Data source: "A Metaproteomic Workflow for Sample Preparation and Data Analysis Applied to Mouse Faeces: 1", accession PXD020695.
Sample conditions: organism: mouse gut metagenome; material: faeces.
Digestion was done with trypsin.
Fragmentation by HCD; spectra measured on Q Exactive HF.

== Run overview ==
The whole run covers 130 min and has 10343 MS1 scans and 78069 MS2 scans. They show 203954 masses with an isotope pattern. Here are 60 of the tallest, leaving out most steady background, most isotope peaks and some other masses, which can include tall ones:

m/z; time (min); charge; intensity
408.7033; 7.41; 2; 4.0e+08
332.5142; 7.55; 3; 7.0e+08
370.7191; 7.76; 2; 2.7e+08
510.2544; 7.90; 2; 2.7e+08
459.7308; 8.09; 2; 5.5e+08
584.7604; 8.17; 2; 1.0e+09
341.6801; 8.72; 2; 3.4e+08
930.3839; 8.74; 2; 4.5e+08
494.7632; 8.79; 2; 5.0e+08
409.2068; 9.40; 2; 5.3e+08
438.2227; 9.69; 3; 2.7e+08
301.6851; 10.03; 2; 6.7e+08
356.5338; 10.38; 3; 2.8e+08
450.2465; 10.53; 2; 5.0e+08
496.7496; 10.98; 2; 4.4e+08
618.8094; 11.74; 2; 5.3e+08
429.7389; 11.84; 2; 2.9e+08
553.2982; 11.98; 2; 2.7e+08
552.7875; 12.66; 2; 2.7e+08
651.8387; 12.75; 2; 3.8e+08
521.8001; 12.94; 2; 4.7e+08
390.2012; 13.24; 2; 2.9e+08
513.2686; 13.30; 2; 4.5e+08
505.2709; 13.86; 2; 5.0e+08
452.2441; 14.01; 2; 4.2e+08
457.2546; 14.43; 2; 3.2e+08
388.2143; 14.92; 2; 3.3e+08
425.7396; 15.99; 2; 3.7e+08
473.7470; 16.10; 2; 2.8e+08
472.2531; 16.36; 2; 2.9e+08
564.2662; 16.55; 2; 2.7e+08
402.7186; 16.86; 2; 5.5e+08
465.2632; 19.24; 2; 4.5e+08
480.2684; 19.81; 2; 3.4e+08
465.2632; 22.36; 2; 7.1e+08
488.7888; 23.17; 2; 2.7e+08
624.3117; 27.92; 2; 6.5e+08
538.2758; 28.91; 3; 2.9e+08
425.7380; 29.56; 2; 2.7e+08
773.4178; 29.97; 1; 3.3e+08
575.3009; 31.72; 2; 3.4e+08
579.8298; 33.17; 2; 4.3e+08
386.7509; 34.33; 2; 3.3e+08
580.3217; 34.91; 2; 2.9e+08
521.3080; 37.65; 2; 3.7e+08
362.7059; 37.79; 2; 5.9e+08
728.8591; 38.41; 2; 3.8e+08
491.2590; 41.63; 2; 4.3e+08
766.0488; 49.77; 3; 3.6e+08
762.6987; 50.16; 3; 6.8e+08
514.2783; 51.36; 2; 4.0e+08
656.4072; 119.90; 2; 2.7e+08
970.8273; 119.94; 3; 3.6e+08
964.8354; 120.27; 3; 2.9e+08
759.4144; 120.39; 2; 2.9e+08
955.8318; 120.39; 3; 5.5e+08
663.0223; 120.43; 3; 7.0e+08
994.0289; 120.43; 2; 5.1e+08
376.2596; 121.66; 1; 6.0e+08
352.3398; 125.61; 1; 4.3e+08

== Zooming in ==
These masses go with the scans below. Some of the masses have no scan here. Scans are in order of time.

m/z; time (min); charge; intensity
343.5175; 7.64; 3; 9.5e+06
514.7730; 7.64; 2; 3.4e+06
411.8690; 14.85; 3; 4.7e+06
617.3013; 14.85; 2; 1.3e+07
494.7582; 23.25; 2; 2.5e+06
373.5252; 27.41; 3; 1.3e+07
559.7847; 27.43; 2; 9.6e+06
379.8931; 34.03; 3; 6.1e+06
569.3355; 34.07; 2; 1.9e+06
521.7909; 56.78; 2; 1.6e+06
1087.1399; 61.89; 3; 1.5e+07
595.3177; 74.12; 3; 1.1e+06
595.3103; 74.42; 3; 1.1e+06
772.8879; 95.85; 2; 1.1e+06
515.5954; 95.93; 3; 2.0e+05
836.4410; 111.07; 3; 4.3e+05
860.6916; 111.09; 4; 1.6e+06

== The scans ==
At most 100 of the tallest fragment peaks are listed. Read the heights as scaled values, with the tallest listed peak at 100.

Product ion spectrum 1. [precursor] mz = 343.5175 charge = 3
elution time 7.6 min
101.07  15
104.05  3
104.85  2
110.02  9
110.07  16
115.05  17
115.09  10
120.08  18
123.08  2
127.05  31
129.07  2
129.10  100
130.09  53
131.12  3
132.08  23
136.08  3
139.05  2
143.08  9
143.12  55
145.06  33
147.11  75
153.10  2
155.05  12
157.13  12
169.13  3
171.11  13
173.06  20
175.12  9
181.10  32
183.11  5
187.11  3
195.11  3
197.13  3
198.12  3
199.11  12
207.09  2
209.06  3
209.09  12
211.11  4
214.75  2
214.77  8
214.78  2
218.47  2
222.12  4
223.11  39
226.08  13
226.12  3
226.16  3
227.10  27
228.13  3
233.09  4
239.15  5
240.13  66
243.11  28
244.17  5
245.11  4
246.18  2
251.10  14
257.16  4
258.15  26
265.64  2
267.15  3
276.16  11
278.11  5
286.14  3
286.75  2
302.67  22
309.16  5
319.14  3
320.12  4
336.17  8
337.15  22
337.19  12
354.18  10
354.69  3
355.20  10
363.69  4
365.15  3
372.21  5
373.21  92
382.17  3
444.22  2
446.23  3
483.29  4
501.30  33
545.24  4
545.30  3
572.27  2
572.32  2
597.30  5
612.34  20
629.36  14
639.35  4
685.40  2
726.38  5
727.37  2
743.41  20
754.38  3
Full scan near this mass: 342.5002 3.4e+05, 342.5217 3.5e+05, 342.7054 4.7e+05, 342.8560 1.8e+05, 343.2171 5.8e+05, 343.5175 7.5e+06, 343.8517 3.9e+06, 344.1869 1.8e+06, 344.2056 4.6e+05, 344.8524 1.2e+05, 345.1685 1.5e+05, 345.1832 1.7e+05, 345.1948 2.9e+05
Annotation: Q immonium (101.07); y1-H2O (129.10); y1-NH3 (130.09); a2 (145.06); y1 (147.11); b2-H2O (155.05); b2 (173.06); y3²⁺ (187.11); a3 (258.15); y2 (276.16); b3 (286.14); y3-H2O (355.20); y6-NH3²⁺ (363.69); y6²⁺ (372.21); y3 (373.21); b4-H2O (382.17); y4-H2O (483.29); y4 (501.30); y5-NH3 (612.34); y5 (629.36); y6-NH3 (726.38); y6 (743.41)
Suggested sequence: DGLNQKPEK (99%)

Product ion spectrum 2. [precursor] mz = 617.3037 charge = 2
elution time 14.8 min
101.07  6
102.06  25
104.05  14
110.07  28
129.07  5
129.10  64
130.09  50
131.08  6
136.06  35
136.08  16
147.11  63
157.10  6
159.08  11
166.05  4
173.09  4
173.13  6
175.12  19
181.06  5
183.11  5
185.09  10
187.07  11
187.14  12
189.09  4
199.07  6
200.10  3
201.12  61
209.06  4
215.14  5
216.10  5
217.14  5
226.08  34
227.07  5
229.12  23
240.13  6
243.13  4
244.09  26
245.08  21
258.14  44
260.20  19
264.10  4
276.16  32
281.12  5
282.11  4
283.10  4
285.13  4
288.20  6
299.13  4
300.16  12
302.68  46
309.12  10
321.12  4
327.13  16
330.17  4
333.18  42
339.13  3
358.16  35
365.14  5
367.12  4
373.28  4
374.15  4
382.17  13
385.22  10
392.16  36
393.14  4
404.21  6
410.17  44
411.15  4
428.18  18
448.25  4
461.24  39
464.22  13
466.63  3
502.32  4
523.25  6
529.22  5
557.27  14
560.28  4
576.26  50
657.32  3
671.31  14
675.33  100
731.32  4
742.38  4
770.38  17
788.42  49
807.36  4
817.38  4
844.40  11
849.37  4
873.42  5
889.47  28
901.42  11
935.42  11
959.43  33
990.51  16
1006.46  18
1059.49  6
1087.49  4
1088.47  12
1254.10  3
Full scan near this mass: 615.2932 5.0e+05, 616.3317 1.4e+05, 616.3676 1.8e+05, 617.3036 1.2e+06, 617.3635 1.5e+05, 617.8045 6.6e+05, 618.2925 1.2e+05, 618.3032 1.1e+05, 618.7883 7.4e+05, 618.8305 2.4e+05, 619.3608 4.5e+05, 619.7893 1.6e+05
Annotation: E immonium (102.06); M immonium (104.05); y1-H2O (129.10); y1-NH3 (130.09); y1 (147.11); y2-H2O (258.14); y2 (276.16); y6-H2O²⁺ (330.17); y3 (333.18); b3 (385.22); y4 (464.22); b5 (557.27); b6 (671.31); a7 (742.38); b7 (770.38); y8 (849.37); a8 (873.42); b8 (901.42); a10 (1059.49); b10 (1087.49)
Suggested sequence: RLDGDNVMGEK (90%)

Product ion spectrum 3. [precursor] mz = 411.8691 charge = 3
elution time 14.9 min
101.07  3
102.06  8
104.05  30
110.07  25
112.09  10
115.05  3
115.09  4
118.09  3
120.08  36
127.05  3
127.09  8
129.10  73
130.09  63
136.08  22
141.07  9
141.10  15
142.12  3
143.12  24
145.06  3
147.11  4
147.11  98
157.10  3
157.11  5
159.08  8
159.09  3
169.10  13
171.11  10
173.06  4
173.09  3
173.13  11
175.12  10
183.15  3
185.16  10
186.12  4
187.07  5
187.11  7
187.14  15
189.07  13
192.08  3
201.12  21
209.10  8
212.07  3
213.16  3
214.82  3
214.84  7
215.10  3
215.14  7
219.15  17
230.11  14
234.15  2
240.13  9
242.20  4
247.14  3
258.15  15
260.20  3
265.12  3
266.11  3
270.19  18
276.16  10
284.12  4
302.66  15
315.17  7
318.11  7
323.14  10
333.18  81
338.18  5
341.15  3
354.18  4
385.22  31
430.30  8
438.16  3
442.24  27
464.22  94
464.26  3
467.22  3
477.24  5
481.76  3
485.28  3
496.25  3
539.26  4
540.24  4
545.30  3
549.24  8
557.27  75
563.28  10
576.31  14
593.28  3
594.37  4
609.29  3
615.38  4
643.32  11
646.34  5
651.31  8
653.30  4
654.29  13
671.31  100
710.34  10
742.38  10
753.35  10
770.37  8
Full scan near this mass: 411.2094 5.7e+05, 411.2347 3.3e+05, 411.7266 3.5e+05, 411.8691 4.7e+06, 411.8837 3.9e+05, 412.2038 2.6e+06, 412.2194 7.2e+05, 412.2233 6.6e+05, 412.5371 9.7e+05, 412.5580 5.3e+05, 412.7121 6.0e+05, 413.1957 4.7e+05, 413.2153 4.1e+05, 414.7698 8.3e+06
The same neutral mass as scan 2, in a different charge state and at about the same time. Shared peaks include that scan's b3, b5, b6, b7, y1, y2, y3 and y4.
Annotation: E immonium (102.06); M immonium (104.05); R-NH3 immonium (112.09); b2-NH3²⁺ (127.09); y1-H2O (129.10); y1-NH3 (130.09); internal DG-CO (145.06); y1 (147.11); internal GE-CO (159.08); internal DG (173.06); internal GE (187.07); internal MG (189.07); a2 (242.20); y2-H2O (258.15); b2 (270.19); y2 (276.16); y3-H2O (315.17); internal MGE (318.11); y3 (333.18); b3 (385.22); b4 (442.24); y4 (464.22); b5-NH3 (540.24); b5 (557.27); y5 (563.28); a6 (643.32); b6-H2O (653.30); b6-NH3 (654.29); b6 (671.31); a7 (742.38); b7-NH3 (753.35); b7 (770.37)
Suggested sequence: RLDGDNVMGEK (99%)

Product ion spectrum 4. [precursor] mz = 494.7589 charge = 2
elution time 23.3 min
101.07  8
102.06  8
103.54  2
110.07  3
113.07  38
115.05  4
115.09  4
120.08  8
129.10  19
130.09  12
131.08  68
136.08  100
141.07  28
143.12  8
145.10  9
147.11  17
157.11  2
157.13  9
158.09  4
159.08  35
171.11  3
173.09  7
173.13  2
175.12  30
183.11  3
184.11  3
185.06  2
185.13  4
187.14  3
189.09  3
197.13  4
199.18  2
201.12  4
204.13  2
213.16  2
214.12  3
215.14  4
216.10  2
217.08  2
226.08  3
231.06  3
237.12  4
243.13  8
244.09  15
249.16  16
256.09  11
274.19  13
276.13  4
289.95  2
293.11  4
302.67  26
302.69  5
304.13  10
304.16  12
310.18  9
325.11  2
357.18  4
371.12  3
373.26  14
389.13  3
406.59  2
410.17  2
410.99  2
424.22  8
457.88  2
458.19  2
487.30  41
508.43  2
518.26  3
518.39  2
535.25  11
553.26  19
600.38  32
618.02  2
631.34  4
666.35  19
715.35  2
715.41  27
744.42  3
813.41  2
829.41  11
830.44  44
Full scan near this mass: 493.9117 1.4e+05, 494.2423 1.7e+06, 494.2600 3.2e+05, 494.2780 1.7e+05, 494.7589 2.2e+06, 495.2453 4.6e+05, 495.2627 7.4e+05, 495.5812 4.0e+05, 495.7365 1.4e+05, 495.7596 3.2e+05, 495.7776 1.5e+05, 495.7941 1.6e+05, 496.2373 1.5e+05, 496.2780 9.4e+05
Annotation: a2 (131.08); b2-H2O (141.07); y1-H2O (157.11); y1-NH3 (158.09); b2 (159.08); y1 (175.12); internal TD-CO (189.09); internal NV (214.12); internal TD (217.08); internal DD (231.06); b3-H2O (256.09); y2 (274.19); b4-H2O (371.12); y3 (373.26); b4 (389.13); internal DDLN (458.19); y4 (487.30); y5 (600.38); y6 (715.41); y7-NH3 (813.41); y7 (830.44)
Suggested sequence: GTDDLNVVR (99%)

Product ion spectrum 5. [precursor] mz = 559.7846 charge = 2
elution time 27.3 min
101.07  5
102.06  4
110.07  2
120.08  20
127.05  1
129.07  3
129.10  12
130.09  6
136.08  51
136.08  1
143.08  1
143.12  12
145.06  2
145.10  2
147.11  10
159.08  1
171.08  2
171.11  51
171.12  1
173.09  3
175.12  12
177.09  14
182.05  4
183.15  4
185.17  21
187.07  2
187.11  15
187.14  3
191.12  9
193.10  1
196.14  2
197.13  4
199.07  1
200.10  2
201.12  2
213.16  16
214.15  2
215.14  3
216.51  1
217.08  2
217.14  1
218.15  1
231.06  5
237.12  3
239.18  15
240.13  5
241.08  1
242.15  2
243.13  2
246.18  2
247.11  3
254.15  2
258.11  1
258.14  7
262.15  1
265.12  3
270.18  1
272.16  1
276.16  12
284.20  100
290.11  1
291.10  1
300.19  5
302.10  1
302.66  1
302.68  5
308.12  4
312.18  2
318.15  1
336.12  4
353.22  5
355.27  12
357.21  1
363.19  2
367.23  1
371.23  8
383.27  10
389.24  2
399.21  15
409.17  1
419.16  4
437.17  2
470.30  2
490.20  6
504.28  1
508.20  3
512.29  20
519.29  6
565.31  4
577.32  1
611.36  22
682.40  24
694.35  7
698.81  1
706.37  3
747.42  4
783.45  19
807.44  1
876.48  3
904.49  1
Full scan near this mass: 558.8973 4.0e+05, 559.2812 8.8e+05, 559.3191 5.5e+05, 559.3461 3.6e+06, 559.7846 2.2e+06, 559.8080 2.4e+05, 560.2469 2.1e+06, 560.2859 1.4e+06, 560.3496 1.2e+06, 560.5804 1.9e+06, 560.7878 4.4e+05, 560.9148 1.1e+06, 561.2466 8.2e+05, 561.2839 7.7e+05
Annotation: H immonium (110.07); Y immonium (136.08); a2 (145.06); y1 (175.12); internal TAV-H2O (254.15); internal TAV (272.16); internal AVI (284.20); internal VIS (300.19); a3 (308.12); y2 (312.18); b3 (336.12); internal AVIS (371.23); y3 (399.21); a4 (409.17); b4-H2O (419.16); b4 (437.17); b5-H2O (490.20); b5 (508.20); y4 (512.29); y5 (611.36); y6 (682.40); y7 (783.45)
Suggested sequence: N(deam)GYTAVISHR (98%)

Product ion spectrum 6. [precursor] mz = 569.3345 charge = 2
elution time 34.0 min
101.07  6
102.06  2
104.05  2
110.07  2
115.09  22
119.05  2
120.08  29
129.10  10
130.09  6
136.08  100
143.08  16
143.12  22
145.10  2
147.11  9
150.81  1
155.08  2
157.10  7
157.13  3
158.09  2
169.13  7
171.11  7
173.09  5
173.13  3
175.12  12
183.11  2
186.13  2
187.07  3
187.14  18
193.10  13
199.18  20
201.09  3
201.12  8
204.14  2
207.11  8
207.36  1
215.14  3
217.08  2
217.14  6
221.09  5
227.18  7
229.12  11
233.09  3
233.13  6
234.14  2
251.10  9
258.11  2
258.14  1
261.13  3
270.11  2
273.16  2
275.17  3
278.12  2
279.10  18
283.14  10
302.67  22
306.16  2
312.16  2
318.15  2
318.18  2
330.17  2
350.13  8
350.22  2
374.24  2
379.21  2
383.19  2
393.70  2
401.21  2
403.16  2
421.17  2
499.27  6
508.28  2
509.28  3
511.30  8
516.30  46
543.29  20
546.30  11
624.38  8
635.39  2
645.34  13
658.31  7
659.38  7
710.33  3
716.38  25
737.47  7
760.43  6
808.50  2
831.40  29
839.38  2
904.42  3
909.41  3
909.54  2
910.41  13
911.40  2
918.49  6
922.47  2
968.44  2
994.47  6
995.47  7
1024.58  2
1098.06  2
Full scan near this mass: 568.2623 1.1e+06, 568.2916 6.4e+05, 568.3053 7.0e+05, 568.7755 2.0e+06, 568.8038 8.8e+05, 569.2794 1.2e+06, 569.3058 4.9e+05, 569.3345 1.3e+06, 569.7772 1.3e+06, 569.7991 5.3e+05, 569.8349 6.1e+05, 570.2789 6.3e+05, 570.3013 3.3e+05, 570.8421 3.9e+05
Annotation: Q immonium (101.07); H immonium (110.07); y1-H2O (129.10); y1-NH3 (130.09); y1 (147.11); a2 (201.12); b2 (229.12); y2-NH3 (258.14); y2 (275.17); b3-H2O (312.16); b3 (330.17); y3 (374.24); b4-H2O (383.19); b4 (401.21); y4 (511.30); y5 (624.38); y6 (737.47); y7 (808.50); y8 (909.54); y9 (1024.58)
Suggested sequence: LDTAIIHVQK (90%)

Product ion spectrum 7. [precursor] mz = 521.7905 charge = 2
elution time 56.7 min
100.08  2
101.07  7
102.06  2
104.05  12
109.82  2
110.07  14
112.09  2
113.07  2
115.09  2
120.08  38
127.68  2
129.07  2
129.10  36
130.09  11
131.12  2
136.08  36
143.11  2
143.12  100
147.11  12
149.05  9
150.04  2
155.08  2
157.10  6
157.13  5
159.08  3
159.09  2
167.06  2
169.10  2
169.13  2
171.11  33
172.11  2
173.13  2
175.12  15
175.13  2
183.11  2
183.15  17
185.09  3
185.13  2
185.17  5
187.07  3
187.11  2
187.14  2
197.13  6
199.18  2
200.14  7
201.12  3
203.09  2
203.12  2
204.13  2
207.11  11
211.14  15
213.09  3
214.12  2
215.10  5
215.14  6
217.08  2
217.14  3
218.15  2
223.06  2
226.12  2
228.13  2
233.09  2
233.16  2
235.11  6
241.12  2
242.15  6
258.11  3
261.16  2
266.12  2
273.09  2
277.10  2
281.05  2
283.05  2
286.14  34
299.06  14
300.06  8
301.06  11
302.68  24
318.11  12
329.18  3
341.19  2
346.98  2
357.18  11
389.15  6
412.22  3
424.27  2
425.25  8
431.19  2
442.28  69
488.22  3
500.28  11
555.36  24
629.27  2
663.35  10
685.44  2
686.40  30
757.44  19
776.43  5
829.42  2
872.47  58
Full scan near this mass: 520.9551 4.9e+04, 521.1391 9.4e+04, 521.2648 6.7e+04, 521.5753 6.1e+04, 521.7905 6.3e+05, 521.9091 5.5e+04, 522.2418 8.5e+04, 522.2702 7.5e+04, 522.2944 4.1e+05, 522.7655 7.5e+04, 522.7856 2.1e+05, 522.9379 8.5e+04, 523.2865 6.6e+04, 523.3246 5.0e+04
Annotation: M immonium (104.05); R-NH3 immonium (112.09); a2 (143.12); internal DA-CO (159.08); b2 (171.11); y1 (175.12); internal IP-CO (183.15); internal DA (187.07); internal VD-CO (187.11); internal AM (203.09); internal IP (211.14); internal VD (215.10); b3 (286.14); internal DAM (318.11); a4 (329.18); b4 (357.18); y4-H2O (424.27); y4-NH3 (425.25); internal DAMI (431.19); y4 (442.28); b5 (488.22); y5 (555.36); y6 (686.40); y7 (757.44); y8 (872.47)
Suggested sequence: AVDAMIPIGR (90%)

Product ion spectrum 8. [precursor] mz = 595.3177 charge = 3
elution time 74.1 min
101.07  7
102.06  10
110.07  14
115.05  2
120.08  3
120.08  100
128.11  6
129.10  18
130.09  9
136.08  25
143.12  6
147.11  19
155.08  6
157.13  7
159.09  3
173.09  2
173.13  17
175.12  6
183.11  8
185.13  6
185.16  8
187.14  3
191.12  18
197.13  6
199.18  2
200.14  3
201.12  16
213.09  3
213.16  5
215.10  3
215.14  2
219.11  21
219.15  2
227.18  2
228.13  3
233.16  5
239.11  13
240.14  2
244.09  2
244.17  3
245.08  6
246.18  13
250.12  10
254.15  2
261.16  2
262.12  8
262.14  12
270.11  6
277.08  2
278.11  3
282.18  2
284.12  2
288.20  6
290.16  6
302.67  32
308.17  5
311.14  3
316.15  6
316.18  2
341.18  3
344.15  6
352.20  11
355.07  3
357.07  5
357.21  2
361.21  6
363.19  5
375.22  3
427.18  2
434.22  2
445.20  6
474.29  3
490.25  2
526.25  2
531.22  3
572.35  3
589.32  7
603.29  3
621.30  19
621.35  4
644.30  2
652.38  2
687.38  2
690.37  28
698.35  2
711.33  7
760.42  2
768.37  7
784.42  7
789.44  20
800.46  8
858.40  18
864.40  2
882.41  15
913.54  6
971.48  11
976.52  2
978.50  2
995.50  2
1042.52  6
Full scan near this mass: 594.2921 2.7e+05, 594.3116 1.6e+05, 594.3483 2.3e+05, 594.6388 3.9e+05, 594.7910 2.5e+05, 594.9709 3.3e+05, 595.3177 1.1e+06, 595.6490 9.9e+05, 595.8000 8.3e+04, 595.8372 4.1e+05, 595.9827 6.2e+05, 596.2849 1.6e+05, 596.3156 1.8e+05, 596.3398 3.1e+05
Annotation: E immonium (102.06); H immonium (110.07); F immonium (120.08); y1-H2O (129.10); y1-NH3 (130.09); y1 (147.11); b2 (239.11); y2 (246.18); internal PGD (270.11); internal TVD (316.15); internal VDE (344.15); b3 (352.20); y3-H2O (357.21); y3 (375.22); internal TVDE (445.20); y4 (490.25); internal PGDFN (531.22); y5 (589.32); b6-H2O (603.29); b6 (621.30); internal PGDFNL (644.30); y6 (690.37); b7 (768.37); y7 (789.44); b8-H2O (864.40); b8 (882.41); b9 (995.50)
Suggested sequence: HTIPGDFNLVTVDEVK (90%)

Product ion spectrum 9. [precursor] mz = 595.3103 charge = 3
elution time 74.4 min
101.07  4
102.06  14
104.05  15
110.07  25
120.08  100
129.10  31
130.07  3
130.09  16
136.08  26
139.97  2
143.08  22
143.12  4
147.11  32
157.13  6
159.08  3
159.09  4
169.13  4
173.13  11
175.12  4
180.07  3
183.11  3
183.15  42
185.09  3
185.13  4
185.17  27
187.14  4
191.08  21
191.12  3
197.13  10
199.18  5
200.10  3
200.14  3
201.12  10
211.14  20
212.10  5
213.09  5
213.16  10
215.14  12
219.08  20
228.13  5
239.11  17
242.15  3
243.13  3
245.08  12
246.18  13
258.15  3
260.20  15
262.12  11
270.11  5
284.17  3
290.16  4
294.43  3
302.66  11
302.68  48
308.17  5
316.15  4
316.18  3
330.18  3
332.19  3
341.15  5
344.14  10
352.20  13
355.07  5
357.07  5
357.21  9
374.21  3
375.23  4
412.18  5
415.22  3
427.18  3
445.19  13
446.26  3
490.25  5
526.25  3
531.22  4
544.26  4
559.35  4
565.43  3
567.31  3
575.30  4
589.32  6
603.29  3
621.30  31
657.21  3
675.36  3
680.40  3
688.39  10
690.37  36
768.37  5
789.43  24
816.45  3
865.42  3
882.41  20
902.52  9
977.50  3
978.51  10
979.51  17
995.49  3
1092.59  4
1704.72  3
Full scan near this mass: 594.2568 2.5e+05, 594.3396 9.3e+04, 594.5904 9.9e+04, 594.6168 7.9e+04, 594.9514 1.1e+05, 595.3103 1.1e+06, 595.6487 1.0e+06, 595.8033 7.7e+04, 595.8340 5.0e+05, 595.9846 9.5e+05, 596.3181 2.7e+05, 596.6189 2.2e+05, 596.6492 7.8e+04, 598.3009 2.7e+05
The same precursor as scan 8 and at about the same time. The peaks in common include that scan's b9, y1, y2, y3, y4, y5, y6 and y7.
Annotation: E immonium (102.06); H immonium (110.07); F immonium (120.08); y1-H2O (129.10); y1-NH3 (130.09); y1 (147.11); b2 (239.11); y2 (246.18); internal PGD (270.11); internal TVD (316.15); internal VDE (344.14); b3 (352.20); y3-H2O (357.21); y3 (375.23); internal VTVD (415.22); internal TVDE (445.19); y4 (490.25); internal PGDFN (531.22); y5 (589.32); b6-H2O (603.29); b6 (621.30); y6 (690.37); b7 (768.37); y7 (789.43); b8 (882.41); y8 (902.52); b9 (995.49)
Suggested sequence: HTIPGDFNLVTVDEVK (90%)

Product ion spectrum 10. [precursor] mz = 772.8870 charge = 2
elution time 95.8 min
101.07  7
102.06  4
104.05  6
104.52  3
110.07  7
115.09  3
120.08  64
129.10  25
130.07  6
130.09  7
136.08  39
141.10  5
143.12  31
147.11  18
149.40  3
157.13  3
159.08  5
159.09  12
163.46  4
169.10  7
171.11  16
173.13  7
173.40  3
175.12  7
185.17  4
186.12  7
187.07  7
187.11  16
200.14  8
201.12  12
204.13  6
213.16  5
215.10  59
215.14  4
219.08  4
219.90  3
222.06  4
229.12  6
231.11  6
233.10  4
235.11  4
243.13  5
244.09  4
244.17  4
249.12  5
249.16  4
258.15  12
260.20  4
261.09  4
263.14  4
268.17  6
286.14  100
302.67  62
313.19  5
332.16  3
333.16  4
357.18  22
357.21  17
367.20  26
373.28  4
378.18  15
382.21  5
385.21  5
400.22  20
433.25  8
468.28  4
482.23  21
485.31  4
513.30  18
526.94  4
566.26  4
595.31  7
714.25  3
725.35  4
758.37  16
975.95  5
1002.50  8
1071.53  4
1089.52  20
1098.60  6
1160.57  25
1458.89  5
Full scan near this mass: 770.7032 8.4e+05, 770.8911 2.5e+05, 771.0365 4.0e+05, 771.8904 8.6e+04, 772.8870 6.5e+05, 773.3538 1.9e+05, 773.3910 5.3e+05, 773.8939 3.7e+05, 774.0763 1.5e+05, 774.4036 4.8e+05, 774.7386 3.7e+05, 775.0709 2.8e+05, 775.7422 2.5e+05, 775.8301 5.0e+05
Annotation: M immonium (104.05); y1-H2O (129.10); y1-NH3 (130.09); Y immonium (136.08); internal AV-CO (143.12); y1 (147.11); internal AS (159.08); internal AV (171.11); y2-H2O (186.12); internal DA (187.07); a2 (187.11); internal LD-CO (201.12); y2 (204.13); b2 (215.10); internal SM (219.08); internal LD (229.12); a3 (258.15); b3 (286.14); internal SML (332.16); internal DAVA (357.18); a4 (357.21); y3 (367.20); b4 (385.21); y4 (482.23); y5 (595.31); y6 (758.37); y8 (1002.50); y9 (1089.52); y10 (1160.57)
Suggested sequence: VDAVASMLYLDYGK (99%)

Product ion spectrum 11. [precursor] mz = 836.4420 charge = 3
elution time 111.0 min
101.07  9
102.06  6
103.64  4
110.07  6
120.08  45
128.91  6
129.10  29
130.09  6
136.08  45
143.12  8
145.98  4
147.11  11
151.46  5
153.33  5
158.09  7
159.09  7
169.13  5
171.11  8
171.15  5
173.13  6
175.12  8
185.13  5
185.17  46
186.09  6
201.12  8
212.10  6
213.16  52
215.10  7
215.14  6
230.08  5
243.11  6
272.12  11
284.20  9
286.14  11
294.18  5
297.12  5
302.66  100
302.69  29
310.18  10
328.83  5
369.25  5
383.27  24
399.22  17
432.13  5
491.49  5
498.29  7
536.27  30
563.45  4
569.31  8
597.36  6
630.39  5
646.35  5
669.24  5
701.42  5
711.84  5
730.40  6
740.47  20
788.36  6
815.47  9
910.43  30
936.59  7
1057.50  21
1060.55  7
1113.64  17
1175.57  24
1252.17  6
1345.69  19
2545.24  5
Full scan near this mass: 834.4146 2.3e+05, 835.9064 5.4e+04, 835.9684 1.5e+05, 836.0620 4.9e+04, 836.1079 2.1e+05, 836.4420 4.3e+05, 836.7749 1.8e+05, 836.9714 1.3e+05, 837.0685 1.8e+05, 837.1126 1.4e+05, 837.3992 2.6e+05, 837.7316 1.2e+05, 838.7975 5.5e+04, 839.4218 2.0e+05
Annotation: Q immonium (101.07); E immonium (102.06); F immonium (120.08); y1-H2O (129.10); y1-NH3 (130.09); Y immonium (136.08); y1 (147.11); b2 (215.10); b3 (272.12); internal GLL (284.20); internal DGL (286.14); y2 (310.18); internal LVGV (369.25); internal GLLV (383.27); internal DGLL (399.22); b5 (498.29); y4 (536.27); b6 (597.36); y7 (910.43); y8 (1057.50)
Suggested sequence: VDGLLVGVVANQQGVFPNYPEYK picked at isotope +1 (85%); else anything else (15%)

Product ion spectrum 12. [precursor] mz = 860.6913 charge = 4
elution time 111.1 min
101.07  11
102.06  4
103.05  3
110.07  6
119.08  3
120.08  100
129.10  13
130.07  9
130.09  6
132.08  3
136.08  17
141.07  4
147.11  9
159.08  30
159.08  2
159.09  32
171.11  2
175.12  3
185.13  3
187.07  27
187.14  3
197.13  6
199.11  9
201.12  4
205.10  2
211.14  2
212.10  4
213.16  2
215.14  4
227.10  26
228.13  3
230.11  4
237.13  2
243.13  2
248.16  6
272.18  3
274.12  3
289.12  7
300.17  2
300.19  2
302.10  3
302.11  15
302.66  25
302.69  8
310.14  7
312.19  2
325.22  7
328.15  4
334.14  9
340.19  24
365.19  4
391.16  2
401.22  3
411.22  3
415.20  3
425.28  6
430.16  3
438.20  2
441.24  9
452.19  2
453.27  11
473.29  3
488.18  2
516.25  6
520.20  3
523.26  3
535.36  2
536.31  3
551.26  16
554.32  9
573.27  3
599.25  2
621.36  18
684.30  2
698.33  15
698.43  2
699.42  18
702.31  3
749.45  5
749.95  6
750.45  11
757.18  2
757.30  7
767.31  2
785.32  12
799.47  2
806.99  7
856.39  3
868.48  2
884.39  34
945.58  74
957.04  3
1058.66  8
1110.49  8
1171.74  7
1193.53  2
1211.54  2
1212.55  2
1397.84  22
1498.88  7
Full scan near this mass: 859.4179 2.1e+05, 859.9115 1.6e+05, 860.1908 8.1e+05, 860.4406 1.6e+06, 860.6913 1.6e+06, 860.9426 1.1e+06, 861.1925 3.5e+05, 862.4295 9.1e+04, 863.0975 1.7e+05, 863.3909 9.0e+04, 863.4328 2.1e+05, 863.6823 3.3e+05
Annotation: Q immonium (101.07); E immonium (102.06); H immonium (110.07); F immonium (120.08); y1-H2O (129.10); y1-NH3 (130.09); Y immonium (136.08); y1 (147.11); a2 (159.08); W immonium (159.09); internal TP-CO (171.11); b2 (187.07); internal LT-CO (187.14); internal VP (197.13); internal TP (199.11); internal FG (205.10); internal IP (211.14); internal TQ-H2O (212.10); internal LT (215.14); internal PE (227.10); internal TQ (230.11); internal HV (237.13); internal EL (243.13); y2 (248.16); internal WL-CO (272.18); internal DW-CO (274.12); internal WL (300.17); internal GED (302.10); internal DW (302.11); internal PET-H2O (310.14); internal LTP (312.19); internal PVK (325.22); internal PET (328.15); b3 (334.14); internal PEL (340.19); internal QHV (365.19); b4 (391.16); internal WLT (401.22); y3 (411.22); internal DWL (415.20); internal QGED (430.16); internal LTPE (441.24); internal GEQH (452.19); internal PELI (453.27); y8²⁺ (473.29); internal GEDW (488.18); internal DWLT (516.25); b5 (520.20); internal PVKPI (535.36); y5 (621.36); internal PVKPIY (698.43); y12²⁺ (699.42); y6 (749.45); y13²⁺ (749.95); y13²⁺ 13C (750.45); b7-H2O (767.31); b7 (785.32); a8 (856.39); b8 (884.39); y8 (945.58); y16²⁺ (957.04); y9 (1058.66); b10 (1110.49); y10 (1171.74); b11-H2O (1193.53); b11 (1211.54); y12 (1397.84); y13 (1498.88)
Suggested sequence: DAFGEQHVPETQGEDWLTPELIPVKPIYTK picked at isotope +2 (98%)

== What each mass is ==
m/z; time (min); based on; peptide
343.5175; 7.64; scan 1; DGLNQKPEK
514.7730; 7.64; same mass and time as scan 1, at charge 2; DGLNQKPEK
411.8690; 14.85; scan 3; RLDGDNVMGEK
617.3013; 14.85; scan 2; RLDGDNVMGEK
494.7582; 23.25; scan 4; GTDDLNVVR
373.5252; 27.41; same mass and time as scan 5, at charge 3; N(deam)GYTAVISHR
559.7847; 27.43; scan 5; N(deam)GYTAVISHR
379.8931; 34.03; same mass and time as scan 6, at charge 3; LDTAIIHVQK
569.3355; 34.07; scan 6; LDTAIIHVQK
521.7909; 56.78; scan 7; AVDAMIPIGR
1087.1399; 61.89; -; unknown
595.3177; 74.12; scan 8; HTIPGDFNLVTVDEVK
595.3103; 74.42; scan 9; HTIPGDFNLVTVDEVK
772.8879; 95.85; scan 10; VDAVASMLYLDYGK
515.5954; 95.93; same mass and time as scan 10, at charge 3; VDAVASMLYLDYGK
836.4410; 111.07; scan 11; VDGLLVGVVANQQGVFPNYPEYK picked at isotope +1
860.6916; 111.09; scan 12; DAFGEQHVPETQGEDWLTPELIPVKPIYTK picked at isotope +2